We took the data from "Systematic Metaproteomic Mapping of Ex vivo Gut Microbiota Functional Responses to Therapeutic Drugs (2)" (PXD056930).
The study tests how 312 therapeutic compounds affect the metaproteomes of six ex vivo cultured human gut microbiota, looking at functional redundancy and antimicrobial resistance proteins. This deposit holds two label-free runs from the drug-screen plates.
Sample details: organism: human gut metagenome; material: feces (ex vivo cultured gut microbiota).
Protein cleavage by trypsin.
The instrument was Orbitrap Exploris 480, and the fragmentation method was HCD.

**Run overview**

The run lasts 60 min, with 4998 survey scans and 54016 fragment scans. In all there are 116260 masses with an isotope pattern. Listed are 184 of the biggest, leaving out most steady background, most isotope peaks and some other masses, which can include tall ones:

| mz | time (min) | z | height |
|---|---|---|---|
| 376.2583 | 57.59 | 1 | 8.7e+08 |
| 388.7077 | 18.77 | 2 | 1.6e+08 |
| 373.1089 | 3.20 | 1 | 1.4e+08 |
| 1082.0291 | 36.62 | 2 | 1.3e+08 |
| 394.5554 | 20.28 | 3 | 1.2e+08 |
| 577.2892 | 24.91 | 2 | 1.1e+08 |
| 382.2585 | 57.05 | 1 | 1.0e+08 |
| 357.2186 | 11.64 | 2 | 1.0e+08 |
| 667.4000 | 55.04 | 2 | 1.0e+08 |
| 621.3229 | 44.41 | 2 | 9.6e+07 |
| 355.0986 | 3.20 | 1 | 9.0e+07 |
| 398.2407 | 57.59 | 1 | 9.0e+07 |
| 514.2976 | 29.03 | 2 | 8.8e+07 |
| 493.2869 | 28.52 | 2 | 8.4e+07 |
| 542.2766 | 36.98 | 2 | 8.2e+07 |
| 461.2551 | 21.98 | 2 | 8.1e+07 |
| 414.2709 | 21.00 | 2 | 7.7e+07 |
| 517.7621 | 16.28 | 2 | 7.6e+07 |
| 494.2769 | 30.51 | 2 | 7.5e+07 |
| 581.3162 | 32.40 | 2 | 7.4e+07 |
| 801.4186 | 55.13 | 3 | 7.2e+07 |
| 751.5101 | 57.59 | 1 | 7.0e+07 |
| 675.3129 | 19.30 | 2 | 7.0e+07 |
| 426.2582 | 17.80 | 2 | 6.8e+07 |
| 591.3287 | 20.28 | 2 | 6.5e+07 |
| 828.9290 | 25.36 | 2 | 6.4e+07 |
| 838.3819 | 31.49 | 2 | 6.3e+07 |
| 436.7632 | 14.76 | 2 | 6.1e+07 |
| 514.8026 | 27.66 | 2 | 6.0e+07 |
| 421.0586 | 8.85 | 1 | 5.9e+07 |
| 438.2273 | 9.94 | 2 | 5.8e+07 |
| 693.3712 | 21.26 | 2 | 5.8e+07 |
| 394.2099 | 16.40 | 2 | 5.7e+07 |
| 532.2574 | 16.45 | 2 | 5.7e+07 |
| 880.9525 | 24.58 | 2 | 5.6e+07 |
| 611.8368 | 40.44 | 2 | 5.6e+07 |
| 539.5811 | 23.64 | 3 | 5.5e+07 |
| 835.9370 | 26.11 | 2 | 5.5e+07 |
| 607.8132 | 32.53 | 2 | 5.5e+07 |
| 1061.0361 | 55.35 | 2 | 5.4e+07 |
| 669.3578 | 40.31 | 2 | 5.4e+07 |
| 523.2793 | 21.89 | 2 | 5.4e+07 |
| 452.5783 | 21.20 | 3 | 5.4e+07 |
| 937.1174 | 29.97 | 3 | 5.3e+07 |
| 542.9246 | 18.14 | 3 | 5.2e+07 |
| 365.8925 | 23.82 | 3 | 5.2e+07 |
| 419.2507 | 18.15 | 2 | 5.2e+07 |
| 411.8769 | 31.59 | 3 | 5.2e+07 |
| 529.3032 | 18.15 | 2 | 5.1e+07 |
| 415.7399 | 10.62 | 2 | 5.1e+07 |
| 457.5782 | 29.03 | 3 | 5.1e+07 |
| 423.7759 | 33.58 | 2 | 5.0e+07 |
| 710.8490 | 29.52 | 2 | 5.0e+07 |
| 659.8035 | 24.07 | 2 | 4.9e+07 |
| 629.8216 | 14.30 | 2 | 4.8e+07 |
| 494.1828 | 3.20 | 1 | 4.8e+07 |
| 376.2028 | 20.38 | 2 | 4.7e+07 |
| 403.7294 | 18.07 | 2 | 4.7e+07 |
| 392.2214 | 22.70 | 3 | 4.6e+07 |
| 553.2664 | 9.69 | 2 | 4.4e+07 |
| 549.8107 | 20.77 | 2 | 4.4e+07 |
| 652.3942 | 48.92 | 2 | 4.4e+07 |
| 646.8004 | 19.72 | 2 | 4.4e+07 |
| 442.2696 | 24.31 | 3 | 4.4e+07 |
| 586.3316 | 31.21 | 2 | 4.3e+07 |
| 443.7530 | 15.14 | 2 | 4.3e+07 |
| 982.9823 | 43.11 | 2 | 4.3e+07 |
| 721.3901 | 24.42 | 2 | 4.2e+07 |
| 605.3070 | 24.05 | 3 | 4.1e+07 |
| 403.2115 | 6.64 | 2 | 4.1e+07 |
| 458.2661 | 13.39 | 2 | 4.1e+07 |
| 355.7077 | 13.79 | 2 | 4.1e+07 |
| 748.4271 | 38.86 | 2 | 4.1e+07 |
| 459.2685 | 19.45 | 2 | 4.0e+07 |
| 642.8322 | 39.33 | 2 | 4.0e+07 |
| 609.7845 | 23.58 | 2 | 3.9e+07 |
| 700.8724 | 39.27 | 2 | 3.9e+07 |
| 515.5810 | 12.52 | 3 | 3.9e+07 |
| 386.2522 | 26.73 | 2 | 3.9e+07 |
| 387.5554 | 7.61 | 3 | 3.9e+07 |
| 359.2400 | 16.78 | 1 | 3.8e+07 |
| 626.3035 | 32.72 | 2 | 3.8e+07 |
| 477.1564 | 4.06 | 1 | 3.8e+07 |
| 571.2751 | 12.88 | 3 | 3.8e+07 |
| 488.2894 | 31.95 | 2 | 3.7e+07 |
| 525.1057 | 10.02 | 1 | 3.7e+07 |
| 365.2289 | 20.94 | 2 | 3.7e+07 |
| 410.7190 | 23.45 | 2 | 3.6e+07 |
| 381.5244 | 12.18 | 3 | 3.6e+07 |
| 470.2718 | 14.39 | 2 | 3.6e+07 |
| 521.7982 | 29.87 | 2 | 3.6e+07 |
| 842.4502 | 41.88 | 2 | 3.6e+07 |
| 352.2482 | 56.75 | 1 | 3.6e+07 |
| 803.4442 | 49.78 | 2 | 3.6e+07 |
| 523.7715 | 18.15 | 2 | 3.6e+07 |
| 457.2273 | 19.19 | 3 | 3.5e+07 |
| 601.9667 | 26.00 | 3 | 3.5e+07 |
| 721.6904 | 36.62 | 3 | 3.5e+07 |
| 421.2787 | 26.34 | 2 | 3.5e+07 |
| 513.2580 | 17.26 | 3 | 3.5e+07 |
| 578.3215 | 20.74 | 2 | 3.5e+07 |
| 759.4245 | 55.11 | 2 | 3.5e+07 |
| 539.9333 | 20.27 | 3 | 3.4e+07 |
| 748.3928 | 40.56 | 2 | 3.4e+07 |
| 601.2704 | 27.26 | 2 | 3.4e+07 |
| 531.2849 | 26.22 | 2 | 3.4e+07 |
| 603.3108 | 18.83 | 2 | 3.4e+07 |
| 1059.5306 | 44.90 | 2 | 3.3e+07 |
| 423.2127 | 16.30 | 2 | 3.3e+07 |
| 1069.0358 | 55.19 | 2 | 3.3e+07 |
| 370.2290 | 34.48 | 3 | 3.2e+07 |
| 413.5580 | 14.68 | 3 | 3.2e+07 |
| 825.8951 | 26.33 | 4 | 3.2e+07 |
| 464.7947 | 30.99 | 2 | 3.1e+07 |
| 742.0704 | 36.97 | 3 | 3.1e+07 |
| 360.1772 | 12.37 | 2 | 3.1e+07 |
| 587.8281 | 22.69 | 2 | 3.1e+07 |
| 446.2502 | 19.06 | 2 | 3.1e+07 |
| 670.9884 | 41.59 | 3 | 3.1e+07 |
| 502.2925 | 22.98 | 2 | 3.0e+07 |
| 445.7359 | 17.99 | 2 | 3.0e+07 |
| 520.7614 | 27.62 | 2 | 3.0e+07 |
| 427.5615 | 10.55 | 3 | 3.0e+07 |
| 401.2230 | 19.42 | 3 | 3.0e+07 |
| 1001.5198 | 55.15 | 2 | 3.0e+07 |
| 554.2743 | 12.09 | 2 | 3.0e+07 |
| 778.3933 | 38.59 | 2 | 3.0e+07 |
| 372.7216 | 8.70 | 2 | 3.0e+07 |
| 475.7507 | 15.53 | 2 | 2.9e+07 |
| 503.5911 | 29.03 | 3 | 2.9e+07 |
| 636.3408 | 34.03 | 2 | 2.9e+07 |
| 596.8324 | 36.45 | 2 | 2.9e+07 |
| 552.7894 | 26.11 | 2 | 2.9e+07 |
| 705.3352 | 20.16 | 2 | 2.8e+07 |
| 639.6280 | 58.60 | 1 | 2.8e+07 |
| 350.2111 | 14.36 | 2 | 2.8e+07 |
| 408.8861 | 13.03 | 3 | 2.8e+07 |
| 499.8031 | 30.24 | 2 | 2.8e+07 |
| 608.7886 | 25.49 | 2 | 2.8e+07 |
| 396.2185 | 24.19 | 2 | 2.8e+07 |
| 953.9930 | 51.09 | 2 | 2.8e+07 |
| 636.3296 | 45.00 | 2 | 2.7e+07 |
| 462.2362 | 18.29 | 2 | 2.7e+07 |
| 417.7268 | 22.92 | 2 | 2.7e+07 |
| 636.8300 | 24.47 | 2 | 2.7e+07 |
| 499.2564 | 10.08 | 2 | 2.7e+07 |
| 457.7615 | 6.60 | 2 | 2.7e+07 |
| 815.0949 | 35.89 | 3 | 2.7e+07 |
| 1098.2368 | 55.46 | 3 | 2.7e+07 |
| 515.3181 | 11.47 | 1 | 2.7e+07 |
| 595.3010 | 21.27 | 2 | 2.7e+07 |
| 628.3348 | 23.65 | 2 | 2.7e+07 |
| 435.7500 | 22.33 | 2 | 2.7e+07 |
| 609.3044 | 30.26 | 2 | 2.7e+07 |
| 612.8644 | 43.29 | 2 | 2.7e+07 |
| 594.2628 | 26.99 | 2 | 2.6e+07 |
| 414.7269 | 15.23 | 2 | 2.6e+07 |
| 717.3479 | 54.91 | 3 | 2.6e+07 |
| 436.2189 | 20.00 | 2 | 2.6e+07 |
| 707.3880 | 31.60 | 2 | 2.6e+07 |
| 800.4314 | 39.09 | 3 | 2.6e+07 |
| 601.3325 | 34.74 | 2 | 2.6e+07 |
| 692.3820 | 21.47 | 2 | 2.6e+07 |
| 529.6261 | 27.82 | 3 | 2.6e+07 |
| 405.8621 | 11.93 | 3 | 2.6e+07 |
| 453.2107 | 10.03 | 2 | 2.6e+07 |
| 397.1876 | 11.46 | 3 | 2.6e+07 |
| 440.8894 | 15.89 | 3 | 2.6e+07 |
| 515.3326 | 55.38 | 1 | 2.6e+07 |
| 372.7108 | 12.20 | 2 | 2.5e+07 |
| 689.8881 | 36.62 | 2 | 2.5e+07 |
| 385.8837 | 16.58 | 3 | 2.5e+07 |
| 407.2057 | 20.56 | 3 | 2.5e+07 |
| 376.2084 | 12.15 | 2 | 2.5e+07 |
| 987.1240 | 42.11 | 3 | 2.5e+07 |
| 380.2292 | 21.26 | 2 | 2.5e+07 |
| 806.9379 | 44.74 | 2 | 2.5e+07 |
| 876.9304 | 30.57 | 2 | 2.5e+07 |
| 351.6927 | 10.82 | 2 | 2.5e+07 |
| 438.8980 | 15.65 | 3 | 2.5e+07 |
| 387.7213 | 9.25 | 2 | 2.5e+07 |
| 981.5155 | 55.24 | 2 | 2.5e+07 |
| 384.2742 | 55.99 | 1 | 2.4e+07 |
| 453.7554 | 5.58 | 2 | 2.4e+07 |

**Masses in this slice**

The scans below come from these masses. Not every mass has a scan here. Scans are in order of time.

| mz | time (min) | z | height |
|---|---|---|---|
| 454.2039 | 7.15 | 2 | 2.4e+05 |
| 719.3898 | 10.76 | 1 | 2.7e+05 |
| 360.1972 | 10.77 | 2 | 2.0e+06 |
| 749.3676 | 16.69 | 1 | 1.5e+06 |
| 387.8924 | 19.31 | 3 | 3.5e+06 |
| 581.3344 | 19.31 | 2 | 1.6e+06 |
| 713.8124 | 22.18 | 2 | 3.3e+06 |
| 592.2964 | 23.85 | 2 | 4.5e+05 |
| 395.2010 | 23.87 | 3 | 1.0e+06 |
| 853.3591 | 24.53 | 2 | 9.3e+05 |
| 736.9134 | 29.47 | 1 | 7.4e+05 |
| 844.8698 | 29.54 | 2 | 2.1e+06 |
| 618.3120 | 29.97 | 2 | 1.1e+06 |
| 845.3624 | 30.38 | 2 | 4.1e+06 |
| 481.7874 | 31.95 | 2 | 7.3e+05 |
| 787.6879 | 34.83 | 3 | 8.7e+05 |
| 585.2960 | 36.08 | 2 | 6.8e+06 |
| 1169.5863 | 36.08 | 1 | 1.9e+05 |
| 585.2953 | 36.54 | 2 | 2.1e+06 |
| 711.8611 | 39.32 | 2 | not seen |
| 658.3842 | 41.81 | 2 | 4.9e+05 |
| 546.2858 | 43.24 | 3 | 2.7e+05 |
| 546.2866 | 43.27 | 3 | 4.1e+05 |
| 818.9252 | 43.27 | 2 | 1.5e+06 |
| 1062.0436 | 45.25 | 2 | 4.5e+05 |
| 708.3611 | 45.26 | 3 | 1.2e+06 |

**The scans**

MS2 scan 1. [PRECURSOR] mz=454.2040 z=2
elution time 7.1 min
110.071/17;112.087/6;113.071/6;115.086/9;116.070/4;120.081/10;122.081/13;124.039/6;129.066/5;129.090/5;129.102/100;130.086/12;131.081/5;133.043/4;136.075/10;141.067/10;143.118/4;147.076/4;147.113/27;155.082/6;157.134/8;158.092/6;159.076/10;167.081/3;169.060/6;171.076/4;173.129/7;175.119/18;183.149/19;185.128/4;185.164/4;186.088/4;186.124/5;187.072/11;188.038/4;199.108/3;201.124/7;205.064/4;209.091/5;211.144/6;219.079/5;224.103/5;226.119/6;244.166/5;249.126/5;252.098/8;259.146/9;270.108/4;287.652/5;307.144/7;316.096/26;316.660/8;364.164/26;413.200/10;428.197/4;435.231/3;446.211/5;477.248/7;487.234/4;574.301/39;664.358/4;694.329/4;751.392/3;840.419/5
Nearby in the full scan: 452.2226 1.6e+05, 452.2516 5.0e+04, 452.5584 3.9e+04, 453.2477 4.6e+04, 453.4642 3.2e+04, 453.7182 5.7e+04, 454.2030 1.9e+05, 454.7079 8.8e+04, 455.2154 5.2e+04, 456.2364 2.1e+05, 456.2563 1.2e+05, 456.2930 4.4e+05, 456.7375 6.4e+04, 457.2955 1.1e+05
Fragment annotation: 147.113 (y1 +K); 307.144 (y2 +C(+57.02)); 364.164 (y3 +G); 477.248 (y4 +I); 574.301 (y5 +P); 287.652 (y5^2); 187.072 (b2 +EG); 129.102 (y1-H2O); 130.086 (y1-NH3); 169.060 (b2-H2O); 270.108 (b3-CH4SO); 316.096 (b3-H2O); 159.076 (a2); 428.197 (internal PIGC(+57.02)); 133.043 (immonium C(cam))
Candidates, best first:
- EGM(+15.99)PIGC(+57.02)K (0.99)

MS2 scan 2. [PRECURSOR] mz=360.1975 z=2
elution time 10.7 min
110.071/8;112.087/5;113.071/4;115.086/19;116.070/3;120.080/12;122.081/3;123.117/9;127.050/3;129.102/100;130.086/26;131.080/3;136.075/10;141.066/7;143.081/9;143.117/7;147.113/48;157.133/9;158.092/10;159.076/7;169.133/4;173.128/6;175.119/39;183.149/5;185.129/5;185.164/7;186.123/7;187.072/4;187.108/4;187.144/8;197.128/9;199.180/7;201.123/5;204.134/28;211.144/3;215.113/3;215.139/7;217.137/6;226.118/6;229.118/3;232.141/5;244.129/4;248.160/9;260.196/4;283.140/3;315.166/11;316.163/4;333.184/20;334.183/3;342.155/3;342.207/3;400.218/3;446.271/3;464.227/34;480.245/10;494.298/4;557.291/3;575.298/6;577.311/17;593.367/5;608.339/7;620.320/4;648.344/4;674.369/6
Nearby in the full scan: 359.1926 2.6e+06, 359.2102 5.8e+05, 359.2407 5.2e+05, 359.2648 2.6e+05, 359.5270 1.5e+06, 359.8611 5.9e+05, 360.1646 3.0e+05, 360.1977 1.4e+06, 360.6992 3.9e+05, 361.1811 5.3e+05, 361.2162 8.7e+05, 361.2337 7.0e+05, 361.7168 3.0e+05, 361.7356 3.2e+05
Fragment annotation: 175.119 (y1 +R); 232.141 (y2 +G); 333.184 (y3 +T); 464.227 (y4 +M); 577.311 (y5 +I); 648.344 (y6 +A); 143.081 (b2 +AA); 158.092 (y1-NH3); 215.113 (y2-NH3); 316.163 (y3-NH3); 115.086 (a2); 112.087 (immonium R-NH3)
Candidates, best first:
- AAIMTGR (0.95)

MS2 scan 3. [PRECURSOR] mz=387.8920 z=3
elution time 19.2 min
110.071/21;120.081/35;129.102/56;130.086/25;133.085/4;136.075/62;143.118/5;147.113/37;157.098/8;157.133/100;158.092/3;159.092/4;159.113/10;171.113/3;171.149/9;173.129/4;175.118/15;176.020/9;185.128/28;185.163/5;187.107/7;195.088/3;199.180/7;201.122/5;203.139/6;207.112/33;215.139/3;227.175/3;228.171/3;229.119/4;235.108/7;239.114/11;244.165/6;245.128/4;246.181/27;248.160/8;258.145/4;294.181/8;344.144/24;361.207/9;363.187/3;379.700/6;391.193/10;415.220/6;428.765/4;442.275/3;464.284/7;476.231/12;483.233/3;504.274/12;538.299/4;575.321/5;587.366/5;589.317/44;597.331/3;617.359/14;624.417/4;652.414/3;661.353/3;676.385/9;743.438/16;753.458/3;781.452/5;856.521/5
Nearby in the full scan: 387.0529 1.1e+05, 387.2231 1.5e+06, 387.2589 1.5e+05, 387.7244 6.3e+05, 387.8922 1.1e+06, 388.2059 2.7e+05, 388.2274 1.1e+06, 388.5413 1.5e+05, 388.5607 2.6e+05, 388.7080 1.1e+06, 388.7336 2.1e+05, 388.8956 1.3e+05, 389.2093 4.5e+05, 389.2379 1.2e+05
Fragment annotation: 147.113 (y1 +K); 743.438 (y6); 856.521 (y7 +I); 428.765 (y7^2); 464.284 (y8^2 +A); 235.108 (b2 +AY); 676.385 (b6); 129.102 (y1-H2O); 130.086 (y1-NH3); 258.145 (y2-H2O); 207.112 (a2); 442.275 (internal AITR); 136.075 (immonium Y)
Candidates, best first:
- AYAITRPIEK (0.99)

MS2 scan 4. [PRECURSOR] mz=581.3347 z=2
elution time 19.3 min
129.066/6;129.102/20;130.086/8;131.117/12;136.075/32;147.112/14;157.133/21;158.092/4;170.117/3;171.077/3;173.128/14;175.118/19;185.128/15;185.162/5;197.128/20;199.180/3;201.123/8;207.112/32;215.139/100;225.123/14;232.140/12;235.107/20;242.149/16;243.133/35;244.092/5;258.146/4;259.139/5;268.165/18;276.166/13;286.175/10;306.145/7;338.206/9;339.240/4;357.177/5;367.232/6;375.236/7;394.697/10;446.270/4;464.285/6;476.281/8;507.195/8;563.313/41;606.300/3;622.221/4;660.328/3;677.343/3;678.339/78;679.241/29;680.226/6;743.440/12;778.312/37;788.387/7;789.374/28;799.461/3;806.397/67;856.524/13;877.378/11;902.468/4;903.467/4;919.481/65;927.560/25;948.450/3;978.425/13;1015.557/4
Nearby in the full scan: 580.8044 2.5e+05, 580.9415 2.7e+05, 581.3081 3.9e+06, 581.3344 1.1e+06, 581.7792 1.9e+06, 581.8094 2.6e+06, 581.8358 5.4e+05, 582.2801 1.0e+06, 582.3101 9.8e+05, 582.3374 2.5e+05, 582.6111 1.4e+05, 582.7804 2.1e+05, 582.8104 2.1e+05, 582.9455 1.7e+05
The same neutral mass as scan 3, at another charge and at about the same time. Recurring here: that scan's b2, y1, y6, y7 and y8^2.
Fragment annotation: 147.112 (y1 +K); 743.440 (y6); 856.524 (y7 +I); 927.560 (y8 +A); 464.285 (y8^2); 235.107 (b2 +AY); 306.145 (b3 +A); 1015.557 (b9); 129.102 (y1-H2O); 130.086 (y1-NH3); 258.146 (y2-H2O); 207.112 (a2); 136.075 (immonium Y)
Candidates, best first:
- AYAITRPIEK (0.90)

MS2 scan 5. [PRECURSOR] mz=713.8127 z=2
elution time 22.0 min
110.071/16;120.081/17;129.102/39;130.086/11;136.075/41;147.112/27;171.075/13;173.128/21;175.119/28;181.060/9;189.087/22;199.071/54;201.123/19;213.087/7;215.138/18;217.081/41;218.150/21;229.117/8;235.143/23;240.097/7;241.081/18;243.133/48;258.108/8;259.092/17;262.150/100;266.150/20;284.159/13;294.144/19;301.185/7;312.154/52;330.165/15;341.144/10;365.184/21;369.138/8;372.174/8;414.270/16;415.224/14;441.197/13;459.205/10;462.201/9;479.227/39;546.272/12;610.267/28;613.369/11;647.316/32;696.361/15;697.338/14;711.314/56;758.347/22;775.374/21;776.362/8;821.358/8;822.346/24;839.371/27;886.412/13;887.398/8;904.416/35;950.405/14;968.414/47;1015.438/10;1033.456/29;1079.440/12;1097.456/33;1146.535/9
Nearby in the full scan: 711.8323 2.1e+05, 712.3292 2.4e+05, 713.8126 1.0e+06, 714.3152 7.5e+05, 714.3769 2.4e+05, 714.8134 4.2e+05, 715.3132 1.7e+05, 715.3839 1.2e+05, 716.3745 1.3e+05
Fragment annotation: 147.112 (y1 +K); 218.150 (y2 +A); 365.184 (y3 +M(+15.99)); 479.227 (y4 +N); 610.267 (y5 +M); 711.314 (y6 +T); 839.371 (y7 +Q); 968.414 (y8 +E); 1097.456 (y9 +E); 217.081 (b2 +ES); 330.165 (b3 +L); 459.205 (b4 +E); 129.102 (y1-H2O); 130.086 (y1-NH3); 201.123 (y2-NH3); 301.185 (y3-CH4SO); 462.201 (y4-NH3); 546.272 (y5-CH4SO); 647.316 (y6-CH4SO); 775.374 (y7-CH4SO); 821.358 (y7-H2O); 822.346 (y7-NH3); 904.416 (y8-CH4SO); 950.405 (y8-H2O); 1033.456 (y9-CH4SO); 1079.440 (y9-H2O); 1146.535 (y10-CH4SO); 199.071 (b2-H2O); 312.154 (b3-H2O); 441.197 (b4-H2O); 189.087 (a2); 215.138 (internal LE-CO); 240.097 (internal EQ-H2O); 241.081 (internal EE-H2O); 243.133 (internal LE); 258.108 (internal EQ); 259.092 (internal EE); 372.174 (internal LEE)
Candidates, best first:
- ESLEEQTMNM(+15.99)AK (0.99)

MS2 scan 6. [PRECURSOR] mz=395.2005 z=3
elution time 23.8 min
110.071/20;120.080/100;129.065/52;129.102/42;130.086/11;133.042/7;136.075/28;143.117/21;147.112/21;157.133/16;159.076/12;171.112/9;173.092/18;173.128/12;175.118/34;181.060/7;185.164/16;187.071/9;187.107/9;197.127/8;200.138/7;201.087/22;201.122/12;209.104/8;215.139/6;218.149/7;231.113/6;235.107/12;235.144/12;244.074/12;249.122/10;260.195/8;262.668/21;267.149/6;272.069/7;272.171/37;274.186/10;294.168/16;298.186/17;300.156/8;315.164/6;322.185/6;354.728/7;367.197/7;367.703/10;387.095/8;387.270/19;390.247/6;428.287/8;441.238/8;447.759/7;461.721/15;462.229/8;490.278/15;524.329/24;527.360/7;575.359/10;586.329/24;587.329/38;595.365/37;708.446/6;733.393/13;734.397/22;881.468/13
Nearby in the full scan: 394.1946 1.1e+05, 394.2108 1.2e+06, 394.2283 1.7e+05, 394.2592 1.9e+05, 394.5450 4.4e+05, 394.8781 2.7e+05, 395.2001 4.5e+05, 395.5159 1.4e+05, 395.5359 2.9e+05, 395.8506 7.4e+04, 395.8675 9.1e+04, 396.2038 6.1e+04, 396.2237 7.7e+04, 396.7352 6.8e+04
Fragment annotation: 175.118 (y1 +R); 274.186 (y2 +V); 387.270 (y3 +I); 524.329 (y4 +H); 262.668 (y4^2); 595.365 (y5 +A); 298.186 (y5^2); 708.446 (y6 +I); 354.728 (y6^2); 390.247 (y7^2 +A); 447.759 (y8^2 +D); 272.069 (b2-H2O); 387.095 (b3-H2O); 300.156 (internal DAI); 322.185 (internal IAH); 110.071 (immonium H); 133.042 (immonium C(cam))
Candidates, best first:
- EC(+57.02)DAIAHIVR (0.99)

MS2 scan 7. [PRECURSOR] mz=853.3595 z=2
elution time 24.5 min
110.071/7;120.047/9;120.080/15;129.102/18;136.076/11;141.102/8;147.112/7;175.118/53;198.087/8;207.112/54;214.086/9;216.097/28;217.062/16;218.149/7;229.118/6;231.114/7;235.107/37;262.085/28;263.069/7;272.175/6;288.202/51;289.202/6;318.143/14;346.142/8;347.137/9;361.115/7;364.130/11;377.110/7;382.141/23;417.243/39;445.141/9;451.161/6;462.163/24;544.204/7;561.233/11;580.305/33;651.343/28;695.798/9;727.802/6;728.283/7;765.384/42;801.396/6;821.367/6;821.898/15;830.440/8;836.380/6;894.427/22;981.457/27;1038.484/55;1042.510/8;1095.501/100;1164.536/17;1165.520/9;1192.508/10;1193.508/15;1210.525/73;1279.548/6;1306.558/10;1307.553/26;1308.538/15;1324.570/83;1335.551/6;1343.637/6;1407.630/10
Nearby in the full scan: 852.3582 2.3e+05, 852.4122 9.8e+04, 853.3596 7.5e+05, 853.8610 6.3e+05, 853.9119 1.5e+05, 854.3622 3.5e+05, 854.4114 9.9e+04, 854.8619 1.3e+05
Fragment annotation: 175.118 (y1 +R); 288.202 (y2 +I); 417.243 (y3 +E); 580.305 (y4 +Y); 651.343 (y5 +A); 765.384 (y6 +N); 894.427 (y7 +E); 981.457 (y8 +S); 1038.484 (y9 +G); 1095.501 (y10 +G); 1210.525 (y11 +N(+0.98)); 1324.570 (y12 +N); 235.107 (b2 +SF); 382.141 (b3 +M(+15.99)); 1192.508 (y11-H2O); 1193.508 (y11-NH3); 1306.558 (y12-H2O); 1307.553 (y12-NH3); 318.143 (b3-CH4SO); 364.130 (b3-H2O); 207.112 (a2); 262.085 (internal M(+15.99)N); 377.110 (internal M(+15.99)NN(+0.98)); 120.080 (immonium F); 136.076 (immonium Y)
Candidates, best first:
- SFM(+15.99)NN(+0.98)GGSENAYEIR (0.99)

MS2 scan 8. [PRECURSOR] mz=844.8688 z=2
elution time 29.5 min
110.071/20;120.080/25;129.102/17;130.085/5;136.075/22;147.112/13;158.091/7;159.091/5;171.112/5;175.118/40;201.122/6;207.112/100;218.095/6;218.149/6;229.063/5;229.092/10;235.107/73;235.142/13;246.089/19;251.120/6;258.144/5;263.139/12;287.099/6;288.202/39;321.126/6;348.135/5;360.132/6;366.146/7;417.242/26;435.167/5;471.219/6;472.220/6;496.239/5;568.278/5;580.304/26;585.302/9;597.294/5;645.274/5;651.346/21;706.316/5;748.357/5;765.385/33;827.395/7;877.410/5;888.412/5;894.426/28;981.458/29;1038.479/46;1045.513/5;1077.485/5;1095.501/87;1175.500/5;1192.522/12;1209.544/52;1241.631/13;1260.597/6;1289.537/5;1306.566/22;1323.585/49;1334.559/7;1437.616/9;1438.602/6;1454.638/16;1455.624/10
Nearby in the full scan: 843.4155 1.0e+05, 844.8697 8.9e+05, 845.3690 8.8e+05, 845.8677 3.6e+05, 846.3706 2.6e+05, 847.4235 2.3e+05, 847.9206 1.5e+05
Relative to scan 7, this peptide measures about 16.98 Da lighter. Shared peaks include that scan's y3, y4, y5, y6, y7, y8, y9 and y10.
Fragment annotation: 175.118 (y1 +R); 288.202 (y2 +I); 417.242 (y3 +E); 580.304 (y4 +Y); 651.346 (y5 +A); 765.385 (y6 +N); 894.426 (y7 +E); 981.458 (y8 +S); 1038.479 (y9 +G); 1095.501 (y10 +G); 1209.544 (y11 +N); 1323.585 (y12 +N); 235.107 (b2 +SF); 366.146 (b3 +M); 158.091 (y1-NH3); 748.357 (y6-NH3); 1077.485 (y10-H2O); 1192.522 (y11-NH3); 1306.566 (y12-NH3); 348.135 (b3-H2O); 207.112 (a2); 218.095 (internal MN-CO); 229.092 (internal NN); 246.089 (internal MN); 360.132 (internal MNN); 120.080 (immonium F); 136.075 (immonium Y)
Candidates, best first:
- SFMNNGGSENAYEIR (0.99)

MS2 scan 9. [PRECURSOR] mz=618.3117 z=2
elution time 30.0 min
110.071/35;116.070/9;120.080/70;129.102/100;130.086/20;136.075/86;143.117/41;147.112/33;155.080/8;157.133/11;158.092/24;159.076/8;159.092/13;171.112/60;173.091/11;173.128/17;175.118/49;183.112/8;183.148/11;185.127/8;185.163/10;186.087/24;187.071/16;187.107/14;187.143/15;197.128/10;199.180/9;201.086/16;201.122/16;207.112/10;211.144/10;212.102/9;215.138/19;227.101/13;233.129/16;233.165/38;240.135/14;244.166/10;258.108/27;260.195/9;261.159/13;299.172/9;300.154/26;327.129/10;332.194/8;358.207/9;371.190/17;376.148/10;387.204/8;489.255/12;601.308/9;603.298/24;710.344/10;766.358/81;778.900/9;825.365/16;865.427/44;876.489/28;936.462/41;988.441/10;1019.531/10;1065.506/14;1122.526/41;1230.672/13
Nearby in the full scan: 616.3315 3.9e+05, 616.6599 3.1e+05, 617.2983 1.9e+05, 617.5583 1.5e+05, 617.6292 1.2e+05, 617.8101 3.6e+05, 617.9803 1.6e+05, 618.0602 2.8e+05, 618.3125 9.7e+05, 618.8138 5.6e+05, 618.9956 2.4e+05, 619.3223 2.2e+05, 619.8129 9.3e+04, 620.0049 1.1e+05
Fragment annotation: 175.118 (y1 +R); 489.255 (y3 +WQ); 603.298 (y4 +N); 766.358 (y5 +Y); 865.427 (y6 +V); 936.462 (y7 +A); 1065.506 (y8 +E); 1122.526 (y9 +G); 171.112 (b2 +LG); 300.154 (b3 +E); 371.190 (b4 +A); 158.092 (y1-NH3); 143.117 (a2); 159.076 (internal GE-CO); 173.091 (internal EA-CO); 187.071 (internal GE); 201.086 (internal EA); 258.108 (internal GEA); 136.075 (immonium Y); 159.092 (immonium W)
Candidates, best first:
- LGEAVYNWQR (0.99)

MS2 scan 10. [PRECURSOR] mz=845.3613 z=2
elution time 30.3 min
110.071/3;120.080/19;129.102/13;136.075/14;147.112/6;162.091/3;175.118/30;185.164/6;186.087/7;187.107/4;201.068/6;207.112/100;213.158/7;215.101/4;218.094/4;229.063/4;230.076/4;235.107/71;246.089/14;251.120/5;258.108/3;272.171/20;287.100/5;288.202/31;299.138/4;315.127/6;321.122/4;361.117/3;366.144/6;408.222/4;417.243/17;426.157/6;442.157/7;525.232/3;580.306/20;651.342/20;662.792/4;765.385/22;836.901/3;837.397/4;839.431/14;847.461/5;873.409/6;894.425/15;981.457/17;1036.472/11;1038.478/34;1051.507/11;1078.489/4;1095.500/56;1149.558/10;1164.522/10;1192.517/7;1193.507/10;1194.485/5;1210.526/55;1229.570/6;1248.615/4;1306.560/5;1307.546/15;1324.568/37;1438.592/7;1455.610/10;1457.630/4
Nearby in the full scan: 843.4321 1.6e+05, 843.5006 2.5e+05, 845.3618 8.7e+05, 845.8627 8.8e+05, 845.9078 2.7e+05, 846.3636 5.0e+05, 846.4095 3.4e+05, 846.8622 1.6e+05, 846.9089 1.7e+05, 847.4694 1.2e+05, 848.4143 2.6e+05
Relative to scan 8, this peptide measures about 0.99 Da heavier. Shared peaks include scan 8's y3, y4, y5, y6, y7, y8, y9 and y10. Shifted by that mass: that scan's y11 to 1210.526, y12 to 1324.568.
Fragment annotation: 175.118 (y1 +R); 288.202 (y2 +I); 417.243 (y3 +E); 580.306 (y4 +Y); 651.342 (y5 +A); 765.385 (y6 +N); 894.425 (y7 +E); 981.457 (y8 +S); 1038.478 (y9 +G); 1095.500 (y10 +G); 1210.526 (y11 +N(+0.98)); 1324.568 (y12 +N); 662.792 (y12^2); 1455.610 (y13 +M); 235.107 (b2 +SF); 366.144 (b3 +M); 1192.517 (y11-H2O); 1193.507 (y11-NH3); 1306.560 (y12-H2O); 1307.546 (y12-NH3); 1438.592 (y13-NH3); 207.112 (a2); 186.087 (internal NA); 218.094 (internal MN-CO); 230.076 (internal NN(+0.98)); 246.089 (internal MN); 315.127 (internal ENA); 361.117 (internal MNN(+0.98)); 120.080 (immonium F); 136.075 (immonium Y)
Candidates, best first:
- SFMNN(+0.98)GGSENAYEIR (0.99)

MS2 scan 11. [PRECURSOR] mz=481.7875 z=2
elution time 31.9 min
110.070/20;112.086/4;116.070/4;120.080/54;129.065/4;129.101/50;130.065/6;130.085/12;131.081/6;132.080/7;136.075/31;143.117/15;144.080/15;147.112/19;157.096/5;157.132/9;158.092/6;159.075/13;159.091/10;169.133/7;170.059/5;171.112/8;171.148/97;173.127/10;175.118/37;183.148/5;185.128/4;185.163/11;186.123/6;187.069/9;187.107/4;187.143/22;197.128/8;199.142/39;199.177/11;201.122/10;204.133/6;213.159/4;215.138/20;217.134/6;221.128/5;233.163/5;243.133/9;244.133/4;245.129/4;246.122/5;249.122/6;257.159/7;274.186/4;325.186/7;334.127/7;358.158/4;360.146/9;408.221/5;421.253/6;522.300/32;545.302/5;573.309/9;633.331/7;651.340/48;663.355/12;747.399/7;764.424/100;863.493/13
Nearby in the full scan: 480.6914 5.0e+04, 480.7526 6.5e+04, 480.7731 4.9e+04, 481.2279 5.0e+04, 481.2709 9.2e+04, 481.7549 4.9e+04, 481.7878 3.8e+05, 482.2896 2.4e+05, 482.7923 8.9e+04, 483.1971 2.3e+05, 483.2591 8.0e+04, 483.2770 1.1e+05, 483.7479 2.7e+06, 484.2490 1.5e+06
Fragment annotation: 175.118 (y1 +R); 274.186 (y2 +V); 421.253 (y3 +F); 522.300 (y4 +T); 651.340 (y5 +E); 764.424 (y6 +I); 863.493 (y7 +V); 199.142 (b2 +VV); 158.092 (y1-NH3); 257.159 (y2-NH3); 633.331 (y5-H2O); 747.399 (y6-NH3); 171.148 (a2); 185.163 (internal VI-CO); 213.159 (internal VI); 215.138 (internal IE-CO); 221.128 (internal TF-CO); 243.133 (internal IE); 249.122 (internal TF); 112.086 (immonium R-NH3); 120.080 (immonium F)
Candidates, best first:
- VVIETFVR (0.99)

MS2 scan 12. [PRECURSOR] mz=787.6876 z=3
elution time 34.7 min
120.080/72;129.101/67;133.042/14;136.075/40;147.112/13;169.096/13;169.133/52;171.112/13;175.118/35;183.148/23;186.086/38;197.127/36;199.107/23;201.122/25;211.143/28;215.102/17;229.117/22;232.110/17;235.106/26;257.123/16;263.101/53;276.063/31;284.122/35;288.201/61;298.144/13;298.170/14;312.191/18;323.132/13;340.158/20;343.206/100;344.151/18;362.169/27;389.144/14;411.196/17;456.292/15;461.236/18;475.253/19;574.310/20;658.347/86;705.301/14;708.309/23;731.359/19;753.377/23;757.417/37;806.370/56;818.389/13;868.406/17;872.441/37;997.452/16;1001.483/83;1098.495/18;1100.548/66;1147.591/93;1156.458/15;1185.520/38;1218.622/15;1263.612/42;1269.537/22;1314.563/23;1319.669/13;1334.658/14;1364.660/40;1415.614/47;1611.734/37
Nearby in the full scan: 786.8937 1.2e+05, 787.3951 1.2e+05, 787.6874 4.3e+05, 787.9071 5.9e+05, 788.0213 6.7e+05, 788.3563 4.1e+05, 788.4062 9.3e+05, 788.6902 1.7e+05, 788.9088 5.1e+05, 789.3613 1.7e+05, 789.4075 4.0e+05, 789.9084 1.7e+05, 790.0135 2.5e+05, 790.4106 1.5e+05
Fragment annotation: 175.118 (y1 +R); 343.206 (y3 +PA); 456.292 (y4 +I); 753.377 (y6 +C(+57.02)H); 868.406 (y7 +D); 997.452 (y8 +E); 1098.495 (y9 +T); 1185.520 (y10 +S); 1314.563 (y11 +E); 1415.614 (y12 +T); 708.309 (y12^2); 1611.734 (y14 +PV); 806.370 (y14^2); 263.101 (b2 +FD); 235.106 (a2); 389.144 (internal IDC(+57.02)); 120.080 (immonium F); 133.042 (immonium C(cam))
Candidates, best first:
- FDIDC(+57.02)VPVTESTEDC(+57.02)HIPAR (0.99)
Probably mixed in: LPTYVEDVPASDLR, 2+, precursor 787.91. Ions: 211.143 (b2); 288.201 (y2); 312.191 (b3); 475.253 (b4); 658.347 (y6); 757.417 (y7); 818.389 (b7); 872.441 (y8); 1001.483 (y9); 1100.548 (y10); 1263.612 (y11); 1364.660 (y12)

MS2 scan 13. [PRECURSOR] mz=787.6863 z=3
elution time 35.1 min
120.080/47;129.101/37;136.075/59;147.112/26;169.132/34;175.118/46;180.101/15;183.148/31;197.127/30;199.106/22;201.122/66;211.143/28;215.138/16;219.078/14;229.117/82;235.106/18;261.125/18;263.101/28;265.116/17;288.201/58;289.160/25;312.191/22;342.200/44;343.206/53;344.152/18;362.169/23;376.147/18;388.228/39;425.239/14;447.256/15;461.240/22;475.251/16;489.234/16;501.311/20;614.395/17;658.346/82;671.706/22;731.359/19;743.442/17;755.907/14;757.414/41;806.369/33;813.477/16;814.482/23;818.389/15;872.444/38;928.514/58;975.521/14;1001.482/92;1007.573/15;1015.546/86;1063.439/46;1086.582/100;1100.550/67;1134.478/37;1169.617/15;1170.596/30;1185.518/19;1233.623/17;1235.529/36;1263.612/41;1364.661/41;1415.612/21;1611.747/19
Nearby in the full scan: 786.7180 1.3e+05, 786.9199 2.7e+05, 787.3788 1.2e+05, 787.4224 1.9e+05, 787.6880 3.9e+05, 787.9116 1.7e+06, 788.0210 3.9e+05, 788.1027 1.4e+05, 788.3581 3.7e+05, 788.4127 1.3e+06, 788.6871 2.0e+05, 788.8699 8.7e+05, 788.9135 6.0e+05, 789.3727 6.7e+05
The same precursor as scan 12 and at about the same time. Recurring here: that scan's b2, y1, y3, y10, y12 and y14^2.
Fragment annotation: 175.118 (y1 +R); 343.206 (y3 +PA); 1185.518 (y10); 1415.612 (y12 +TE); 806.369 (y14^2 +PV); 263.101 (b2 +FD); 235.106 (a2); 120.080 (immonium F)
Candidates, best first:
- FDIDC(+57.02)VPVTESTEDC(+57.02)HIPAR (0.90)
Probably mixed in: LPTYVEDVPASDLR, 2+, precursor 787.91. Ions: 211.143 (b2); 288.201 (y2); 312.191 (b3); 475.251 (b4); 658.346 (y6); 757.414 (y7); 818.389 (b7); 872.444 (y8); 1001.482 (y9); 1100.550 (y10); 1263.612 (y11); 1364.661 (y12)

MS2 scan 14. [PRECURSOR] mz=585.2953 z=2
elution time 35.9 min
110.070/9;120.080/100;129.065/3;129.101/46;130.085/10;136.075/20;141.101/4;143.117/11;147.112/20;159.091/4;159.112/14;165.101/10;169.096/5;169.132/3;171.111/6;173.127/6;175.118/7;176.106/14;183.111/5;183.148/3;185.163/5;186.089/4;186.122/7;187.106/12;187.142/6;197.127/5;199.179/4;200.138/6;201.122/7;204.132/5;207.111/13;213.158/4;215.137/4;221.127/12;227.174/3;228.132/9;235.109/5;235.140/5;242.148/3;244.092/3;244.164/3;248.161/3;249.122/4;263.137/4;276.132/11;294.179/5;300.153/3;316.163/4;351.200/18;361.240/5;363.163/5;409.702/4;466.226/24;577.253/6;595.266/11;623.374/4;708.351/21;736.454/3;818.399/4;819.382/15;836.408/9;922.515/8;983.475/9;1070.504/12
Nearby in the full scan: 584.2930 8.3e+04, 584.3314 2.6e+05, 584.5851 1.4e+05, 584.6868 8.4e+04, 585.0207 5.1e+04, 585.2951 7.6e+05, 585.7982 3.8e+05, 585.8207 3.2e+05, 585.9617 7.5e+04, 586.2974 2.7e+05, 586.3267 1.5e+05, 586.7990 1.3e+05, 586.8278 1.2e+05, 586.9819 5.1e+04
Fragment annotation: 147.112 (y1 +K); 294.179 (y2 +F); 351.200 (y3 +G); 466.226 (y4 +N(+0.98)); 595.266 (y5 +E); 708.351 (y6 +L); 836.408 (y7 +Q); 983.475 (y8 +F); 1070.504 (y9 +S); 187.106 (b2 +VS); 819.382 (b7); 129.101 (y1-H2O); 130.085 (y1-NH3); 577.253 (y5-H2O); 818.399 (y7-H2O); 409.702 (y7-H2O^2); 169.096 (b2-H2O); 316.163 (b3-H2O); 159.112 (a2); 242.148 (internal QL); 276.132 (internal FQ); 363.163 (internal SFQ); 120.080 (immonium F)
Candidates, best first:
- VSFQLEN(+0.98)GFK (0.99)

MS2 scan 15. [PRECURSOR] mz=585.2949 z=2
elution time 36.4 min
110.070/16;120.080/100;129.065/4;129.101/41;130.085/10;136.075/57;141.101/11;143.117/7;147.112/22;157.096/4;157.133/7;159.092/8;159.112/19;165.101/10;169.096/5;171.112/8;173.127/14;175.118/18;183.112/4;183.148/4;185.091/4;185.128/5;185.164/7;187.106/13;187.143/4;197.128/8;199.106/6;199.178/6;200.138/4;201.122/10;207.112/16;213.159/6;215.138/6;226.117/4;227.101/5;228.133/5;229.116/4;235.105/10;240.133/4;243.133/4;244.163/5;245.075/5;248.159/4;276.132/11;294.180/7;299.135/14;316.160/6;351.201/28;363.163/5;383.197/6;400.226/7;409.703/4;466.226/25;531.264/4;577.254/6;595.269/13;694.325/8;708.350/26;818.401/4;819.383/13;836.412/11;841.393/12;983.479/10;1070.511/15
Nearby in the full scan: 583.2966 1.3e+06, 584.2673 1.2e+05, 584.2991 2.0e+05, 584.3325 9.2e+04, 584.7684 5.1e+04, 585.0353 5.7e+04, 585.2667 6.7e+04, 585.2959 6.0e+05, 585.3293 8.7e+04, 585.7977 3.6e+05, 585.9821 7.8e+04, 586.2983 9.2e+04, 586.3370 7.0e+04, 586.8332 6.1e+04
Same precursor as scan 14 and at about the same time. Recurring here: scan 14's y2, y3, y4, y5, y6, y7, y8 and y9.
Fragment annotation: 147.112 (y1 +K); 294.180 (y2 +F); 351.201 (y3 +G); 466.226 (y4 +N(+0.98)); 595.269 (y5 +E); 708.350 (y6 +L); 836.412 (y7 +Q); 983.479 (y8 +F); 1070.511 (y9 +S); 187.106 (b2 +VS); 819.383 (b7); 129.101 (y1-H2O); 130.085 (y1-NH3); 577.254 (y5-H2O); 818.401 (y7-H2O); 409.703 (y7-H2O^2); 169.096 (b2-H2O); 316.160 (b3-H2O); 159.112 (a2); 207.112 (internal SF-CO); 215.138 (internal LE-CO); 235.105 (internal SF); 243.133 (internal LE); 245.075 (internal EN(+0.98)); 276.132 (internal FQ); 363.163 (internal SFQ); 120.080 (immonium F)
Candidates, best first:
- VSFQLEN(+0.98)GFK (0.99)

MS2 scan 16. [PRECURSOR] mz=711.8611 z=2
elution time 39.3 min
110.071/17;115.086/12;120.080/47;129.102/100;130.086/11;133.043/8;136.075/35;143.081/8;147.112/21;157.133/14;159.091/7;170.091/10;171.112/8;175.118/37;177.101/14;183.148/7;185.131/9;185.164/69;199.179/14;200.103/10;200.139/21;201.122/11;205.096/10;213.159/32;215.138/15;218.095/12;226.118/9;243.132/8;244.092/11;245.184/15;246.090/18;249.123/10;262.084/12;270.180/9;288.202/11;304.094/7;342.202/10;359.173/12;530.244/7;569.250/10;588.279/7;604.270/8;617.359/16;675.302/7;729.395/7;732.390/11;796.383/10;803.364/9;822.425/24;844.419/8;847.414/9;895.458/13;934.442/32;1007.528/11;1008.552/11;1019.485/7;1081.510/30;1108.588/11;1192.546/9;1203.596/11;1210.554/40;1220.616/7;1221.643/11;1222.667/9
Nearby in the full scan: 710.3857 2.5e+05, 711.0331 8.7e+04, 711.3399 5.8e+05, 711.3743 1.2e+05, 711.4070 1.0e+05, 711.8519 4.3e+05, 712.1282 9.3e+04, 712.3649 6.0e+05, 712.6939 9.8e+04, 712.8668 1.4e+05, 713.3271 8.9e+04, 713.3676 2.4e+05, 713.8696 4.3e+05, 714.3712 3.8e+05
Fragment annotation: 175.118 (y1 +R); 288.202 (y2 +L); 617.359 (y5 +SIE); 732.390 (y6 +D); 847.414 (y7 +D); 934.442 (y8 +S); 1081.510 (y9 +F); 1210.554 (y10 +E); 213.159 (b2 +VI); 342.202 (b3 +E); 1192.546 (y10-H2O); 185.164 (a2); 120.080 (immonium F)
Candidates, best first:
- VIEFSDDSIELR (0.99)

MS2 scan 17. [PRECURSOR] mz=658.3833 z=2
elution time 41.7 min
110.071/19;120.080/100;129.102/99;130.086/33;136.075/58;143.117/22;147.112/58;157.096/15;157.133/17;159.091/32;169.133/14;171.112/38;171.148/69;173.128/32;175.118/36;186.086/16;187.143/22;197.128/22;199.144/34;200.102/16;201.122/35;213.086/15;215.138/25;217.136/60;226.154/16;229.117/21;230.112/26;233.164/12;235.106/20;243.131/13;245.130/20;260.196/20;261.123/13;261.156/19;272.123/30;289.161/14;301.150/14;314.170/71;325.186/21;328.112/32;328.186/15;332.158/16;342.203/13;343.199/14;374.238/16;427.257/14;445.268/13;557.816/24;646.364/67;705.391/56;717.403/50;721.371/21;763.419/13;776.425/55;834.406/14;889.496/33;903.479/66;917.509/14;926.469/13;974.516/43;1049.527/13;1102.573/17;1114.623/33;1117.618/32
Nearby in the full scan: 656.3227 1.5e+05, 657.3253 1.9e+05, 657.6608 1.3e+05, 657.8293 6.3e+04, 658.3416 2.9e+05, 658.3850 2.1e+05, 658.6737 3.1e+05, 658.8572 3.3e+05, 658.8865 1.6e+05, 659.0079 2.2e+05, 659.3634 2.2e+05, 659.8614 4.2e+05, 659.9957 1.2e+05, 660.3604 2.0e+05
Fragment annotation: 147.112 (y1 +K); 261.156 (y3 +GG); 374.238 (y4 +L); 705.391 (y7 +PYA); 776.425 (y8 +A); 1117.618 (y11 +DLI); 199.144 (b2 +VV); 314.170 (b3 +D); 427.257 (b4 +L); 129.102 (y1-H2O); 130.086 (y1-NH3); 171.148 (a2); 328.186 (internal VDL); 332.158 (internal APY); 342.203 (internal DLI); 136.075 (immonium Y)
Candidates, best first:
- VVDLIAPYALGGK (0.99)

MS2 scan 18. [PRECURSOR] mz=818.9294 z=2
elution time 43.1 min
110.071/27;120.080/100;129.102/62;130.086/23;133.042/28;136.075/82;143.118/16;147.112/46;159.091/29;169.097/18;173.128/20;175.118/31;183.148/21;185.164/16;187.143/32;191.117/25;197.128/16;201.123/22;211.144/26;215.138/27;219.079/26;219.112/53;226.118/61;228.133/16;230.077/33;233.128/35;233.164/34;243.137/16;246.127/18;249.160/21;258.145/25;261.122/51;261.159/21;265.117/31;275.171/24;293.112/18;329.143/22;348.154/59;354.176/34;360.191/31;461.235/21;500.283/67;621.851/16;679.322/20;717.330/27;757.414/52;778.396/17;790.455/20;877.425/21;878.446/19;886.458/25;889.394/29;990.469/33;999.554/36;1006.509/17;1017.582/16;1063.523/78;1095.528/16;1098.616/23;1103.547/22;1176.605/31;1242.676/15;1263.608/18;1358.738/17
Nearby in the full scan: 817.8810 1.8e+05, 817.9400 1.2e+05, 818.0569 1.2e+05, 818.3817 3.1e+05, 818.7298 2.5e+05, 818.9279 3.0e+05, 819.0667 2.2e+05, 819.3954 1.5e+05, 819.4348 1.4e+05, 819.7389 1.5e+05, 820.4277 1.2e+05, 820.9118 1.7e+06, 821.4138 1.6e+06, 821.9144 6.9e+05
Fragment annotation: 147.112 (y1 +K); 275.171 (y2 +Q); 679.322 (y6); 778.396 (y7 +V); 1006.509 (y9 +EV); 1063.523 (y10 +G); 1176.605 (y11 +L); 219.112 (b2 +FA); 348.154 (b3 +E); 461.235 (b4 +L); 129.102 (y1-H2O); 130.086 (y1-NH3); 258.145 (y2-NH3); 191.117 (a2); 120.080 (immonium F)
Candidates, best first:
- FAELLGEVVTDSTQK (0.99)

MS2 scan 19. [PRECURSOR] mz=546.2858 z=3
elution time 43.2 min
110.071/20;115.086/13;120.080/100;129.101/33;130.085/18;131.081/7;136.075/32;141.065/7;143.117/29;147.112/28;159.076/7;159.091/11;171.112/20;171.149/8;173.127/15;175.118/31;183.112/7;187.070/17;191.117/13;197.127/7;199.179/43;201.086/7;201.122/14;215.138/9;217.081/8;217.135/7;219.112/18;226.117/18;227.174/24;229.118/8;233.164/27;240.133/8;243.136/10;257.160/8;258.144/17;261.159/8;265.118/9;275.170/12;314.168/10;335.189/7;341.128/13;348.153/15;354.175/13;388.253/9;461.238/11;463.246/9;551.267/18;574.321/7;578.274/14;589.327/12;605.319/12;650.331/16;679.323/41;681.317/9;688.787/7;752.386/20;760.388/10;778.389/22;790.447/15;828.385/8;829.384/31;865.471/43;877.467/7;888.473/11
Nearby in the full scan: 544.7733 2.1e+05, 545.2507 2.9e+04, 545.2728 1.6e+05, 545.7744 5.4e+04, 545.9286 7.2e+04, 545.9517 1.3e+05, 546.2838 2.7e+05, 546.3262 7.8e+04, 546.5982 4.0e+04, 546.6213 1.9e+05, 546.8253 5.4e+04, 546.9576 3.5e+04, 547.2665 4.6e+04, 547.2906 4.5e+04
The same neutral mass as scan 18, at another charge and at about the same time. Shared peaks include that scan's b2, b3, b4, y1, y2, y6 and y7.
Fragment annotation: 147.112 (y1 +K); 275.170 (y2 +Q); 463.246 (y4 +ST); 578.274 (y5 +D); 679.323 (y6 +T); 778.389 (y7 +V); 877.467 (y8 +V); 219.112 (b2 +FA); 348.153 (b3 +E); 461.238 (b4 +L); 574.321 (b5 +L); 760.388 (b7 +GE); 129.101 (y1-H2O); 130.085 (y1-NH3); 257.160 (y2-H2O); 258.144 (y2-NH3); 191.117 (a2); 314.168 (internal AEL); 120.080 (immonium F)
Candidates, best first:
- FAELLGEVVTDSTQK (0.99)

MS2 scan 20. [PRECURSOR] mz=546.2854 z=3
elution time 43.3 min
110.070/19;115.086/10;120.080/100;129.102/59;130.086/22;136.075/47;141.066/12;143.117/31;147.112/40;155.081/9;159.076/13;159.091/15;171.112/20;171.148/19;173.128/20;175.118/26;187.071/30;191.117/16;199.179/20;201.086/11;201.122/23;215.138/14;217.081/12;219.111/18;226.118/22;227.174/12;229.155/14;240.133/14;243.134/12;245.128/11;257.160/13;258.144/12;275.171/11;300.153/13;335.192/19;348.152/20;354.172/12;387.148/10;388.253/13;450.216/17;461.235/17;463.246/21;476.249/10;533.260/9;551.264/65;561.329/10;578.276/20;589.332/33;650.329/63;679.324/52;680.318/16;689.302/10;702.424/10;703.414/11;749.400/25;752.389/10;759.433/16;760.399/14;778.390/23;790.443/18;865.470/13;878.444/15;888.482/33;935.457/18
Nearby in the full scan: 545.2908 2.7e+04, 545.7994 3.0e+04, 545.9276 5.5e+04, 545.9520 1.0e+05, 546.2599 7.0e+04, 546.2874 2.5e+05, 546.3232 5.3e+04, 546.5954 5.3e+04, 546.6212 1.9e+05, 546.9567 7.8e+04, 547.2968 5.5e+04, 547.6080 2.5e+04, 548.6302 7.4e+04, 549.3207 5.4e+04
The same precursor as scan 19 and at about the same time. Shared peaks include scan 19's b4, b7, y1, y2, y4, y5, y6 and y7.
Fragment annotation: 147.112 (y1 +K); 275.171 (y2 +Q); 463.246 (y4 +ST); 578.276 (y5 +D); 679.324 (y6 +T); 778.390 (y7 +V); 219.111 (b2 +FA); 348.152 (b3 +E); 461.235 (b4 +L); 760.399 (b7 +LGE); 129.102 (y1-H2O); 130.086 (y1-NH3); 257.160 (y2-H2O); 258.144 (y2-NH3); 191.117 (a2); 300.153 (internal LGE); 120.080 (immonium F)
Candidates, best first:
- FAELLGEVVTDSTQK (0.99)

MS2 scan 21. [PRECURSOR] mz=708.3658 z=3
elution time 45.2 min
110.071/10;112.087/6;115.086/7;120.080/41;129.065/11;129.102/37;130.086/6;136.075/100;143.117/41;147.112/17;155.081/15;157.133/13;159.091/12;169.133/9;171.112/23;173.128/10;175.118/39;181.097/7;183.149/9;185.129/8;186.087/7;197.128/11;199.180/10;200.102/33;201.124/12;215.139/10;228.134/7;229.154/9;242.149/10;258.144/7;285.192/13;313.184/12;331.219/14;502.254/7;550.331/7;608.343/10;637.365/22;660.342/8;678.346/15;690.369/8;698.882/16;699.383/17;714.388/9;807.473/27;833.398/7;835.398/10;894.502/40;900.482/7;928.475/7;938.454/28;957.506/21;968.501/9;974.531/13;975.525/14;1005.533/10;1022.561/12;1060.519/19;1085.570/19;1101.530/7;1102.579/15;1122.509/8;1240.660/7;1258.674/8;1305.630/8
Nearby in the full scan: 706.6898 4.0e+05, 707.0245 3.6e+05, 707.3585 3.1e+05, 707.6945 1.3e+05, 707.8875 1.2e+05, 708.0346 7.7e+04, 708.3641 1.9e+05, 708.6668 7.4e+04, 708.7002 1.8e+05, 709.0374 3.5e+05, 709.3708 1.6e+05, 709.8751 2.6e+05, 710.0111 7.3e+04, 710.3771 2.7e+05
Fragment annotation: 175.118 (y1 +R); 550.331 (y4 +YLV); 637.365 (y5 +S); 807.473 (y7 +GL); 894.502 (y8 +S); 1022.561 (y9 +Q); 678.346 (b6); 938.454 (b8 +PY); 1101.530 (b9 +Y); 1005.533 (y9-NH3); 660.342 (b6-H2O); 258.144 (internal SGL); 112.087 (immonium R-NH3); 120.080 (immonium F); 136.075 (immonium Y)
Candidates, best first:
- KVDFTSPYYQSGLSYLVR (0.90)

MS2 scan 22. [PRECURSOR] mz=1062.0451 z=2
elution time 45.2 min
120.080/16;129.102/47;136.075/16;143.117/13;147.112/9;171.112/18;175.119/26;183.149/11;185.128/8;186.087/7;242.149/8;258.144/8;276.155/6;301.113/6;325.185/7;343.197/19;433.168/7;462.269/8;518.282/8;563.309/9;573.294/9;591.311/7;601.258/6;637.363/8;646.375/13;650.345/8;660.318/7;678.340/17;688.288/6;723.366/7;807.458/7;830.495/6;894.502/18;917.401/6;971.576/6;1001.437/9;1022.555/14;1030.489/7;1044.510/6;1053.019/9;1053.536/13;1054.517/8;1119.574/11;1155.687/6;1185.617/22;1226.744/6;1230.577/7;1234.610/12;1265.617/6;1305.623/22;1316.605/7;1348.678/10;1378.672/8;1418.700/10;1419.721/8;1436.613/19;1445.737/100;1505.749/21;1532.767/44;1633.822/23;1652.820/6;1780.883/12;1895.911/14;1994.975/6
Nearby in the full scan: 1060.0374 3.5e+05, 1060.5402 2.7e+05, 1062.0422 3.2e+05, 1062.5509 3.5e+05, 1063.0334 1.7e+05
Same neutral mass as scan 21, in a different charge state and at about the same time. Recurring here: scan 21's b6, y1, y5, y7, y8 and y9.
Fragment annotation: 175.119 (y1 +R); 637.363 (y5); 807.458 (y7 +GL); 894.502 (y8 +S); 1022.555 (y9 +Q); 1185.617 (y10 +Y); 1348.678 (y11 +Y); 1445.737 (y12 +P); 723.366 (y12^2); 1532.767 (y13 +S); 1633.822 (y14 +T); 1780.883 (y15 +F); 1895.911 (y16 +D); 1994.975 (y17 +V); 343.197 (b3 +KVD); 591.311 (b5 +FT); 678.340 (b6 +S); 1316.605 (b11); 325.185 (b3-H2O); 573.294 (b5-H2O); 650.345 (a6); 1053.019 (p-H2O^2); 1053.536 (p-NH3^2); 143.117 (internal GL-CO); 171.112 (internal GL); 258.144 (internal SGL); 120.080 (immonium F); 136.075 (immonium Y)
Candidates, best first:
- KVDFTSPYYQSGLSYLVR (0.99)

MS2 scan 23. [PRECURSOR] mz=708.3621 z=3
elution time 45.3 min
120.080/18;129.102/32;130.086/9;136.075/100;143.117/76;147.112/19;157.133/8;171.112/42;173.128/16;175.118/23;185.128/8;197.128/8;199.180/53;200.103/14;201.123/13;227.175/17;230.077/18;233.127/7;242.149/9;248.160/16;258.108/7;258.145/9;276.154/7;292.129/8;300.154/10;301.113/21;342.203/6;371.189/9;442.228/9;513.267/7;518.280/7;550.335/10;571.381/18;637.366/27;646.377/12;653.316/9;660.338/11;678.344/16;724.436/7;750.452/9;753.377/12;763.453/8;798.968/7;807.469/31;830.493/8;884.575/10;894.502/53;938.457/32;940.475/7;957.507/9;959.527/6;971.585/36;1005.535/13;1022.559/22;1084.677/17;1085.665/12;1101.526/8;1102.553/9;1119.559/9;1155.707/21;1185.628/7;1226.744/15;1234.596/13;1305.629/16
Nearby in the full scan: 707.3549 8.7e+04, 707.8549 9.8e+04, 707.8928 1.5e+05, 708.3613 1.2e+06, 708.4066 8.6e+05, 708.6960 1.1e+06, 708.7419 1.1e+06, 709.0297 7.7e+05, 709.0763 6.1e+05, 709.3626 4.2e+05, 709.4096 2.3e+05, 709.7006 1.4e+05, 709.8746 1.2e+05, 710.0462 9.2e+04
Same precursor as scan 21 and at about the same time. Recurring here: scan 21's b8, b9, y1, y4, y5, y7, y8 and y9.
Fragment annotation: 175.118 (y1 +R); 550.335 (y4 +YLV); 637.366 (y5 +S); 750.452 (y6 +L); 807.469 (y7 +G); 894.502 (y8 +S); 1022.559 (y9 +Q); 1185.628 (y10 +Y); 678.344 (b6); 938.457 (b8 +PY); 1101.526 (b9 +Y); 1005.535 (y9-NH3); 660.338 (b6-H2O); 258.145 (internal SGL); 120.080 (immonium F); 136.075 (immonium Y)
Candidates, best first:
- KVDFTSPYYQSGLSYLVR (0.99)
Probably mixed in: LLDNAAADLAAISGQKPLITK, 3+, precursor 708.40. Ions: 147.112 (y1); 227.175 (b2); 248.160 (y2); 342.203 (b3); 571.381 (y5); 971.585 (y9); 1155.707 (y11); 1226.744 (y12)

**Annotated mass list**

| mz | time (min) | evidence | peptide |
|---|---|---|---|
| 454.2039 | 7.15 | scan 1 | EGM(+15.99)PIGC(+57.02)K |
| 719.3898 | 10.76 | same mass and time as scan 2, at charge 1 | AAIMTGR |
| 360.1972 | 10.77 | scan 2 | AAIMTGR |
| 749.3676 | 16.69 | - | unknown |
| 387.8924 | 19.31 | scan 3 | AYAITRPIEK |
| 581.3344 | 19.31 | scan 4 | AYAITRPIEK |
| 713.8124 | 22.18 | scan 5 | ESLEEQTMNM(+15.99)AK |
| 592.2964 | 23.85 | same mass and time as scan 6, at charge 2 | EC(+57.02)DAIAHIVR |
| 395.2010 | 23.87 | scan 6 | EC(+57.02)DAIAHIVR |
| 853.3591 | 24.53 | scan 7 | SFM(+15.99)NN(+0.98)GGSENAYEIR |
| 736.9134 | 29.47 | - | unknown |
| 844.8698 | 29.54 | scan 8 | SFMNNGGSENAYEIR |
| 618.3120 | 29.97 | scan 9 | LGEAVYNWQR |
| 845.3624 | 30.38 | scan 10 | SFMNN(+0.98)GGSENAYEIR |
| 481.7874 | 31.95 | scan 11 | VVIETFVR |
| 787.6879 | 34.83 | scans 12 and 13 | FDIDC(+57.02)VPVTESTEDC(+57.02)HIPAR |
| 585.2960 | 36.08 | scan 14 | VSFQLEN(+0.98)GFK |
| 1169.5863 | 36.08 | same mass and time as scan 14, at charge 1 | VSFQLEN(+0.98)GFK |
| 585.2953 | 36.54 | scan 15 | VSFQLEN(+0.98)GFK |
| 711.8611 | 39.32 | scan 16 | VIEFSDDSIELR |
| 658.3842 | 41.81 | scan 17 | VVDLIAPYALGGK |
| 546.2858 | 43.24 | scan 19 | FAELLGEVVTDSTQK |
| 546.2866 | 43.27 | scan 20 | FAELLGEVVTDSTQK |
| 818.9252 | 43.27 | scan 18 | FAELLGEVVTDSTQK |
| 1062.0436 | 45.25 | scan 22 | KVDFTSPYYQSGLSYLVR |
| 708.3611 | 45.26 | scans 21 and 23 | KVDFTSPYYQSGLSYLVR |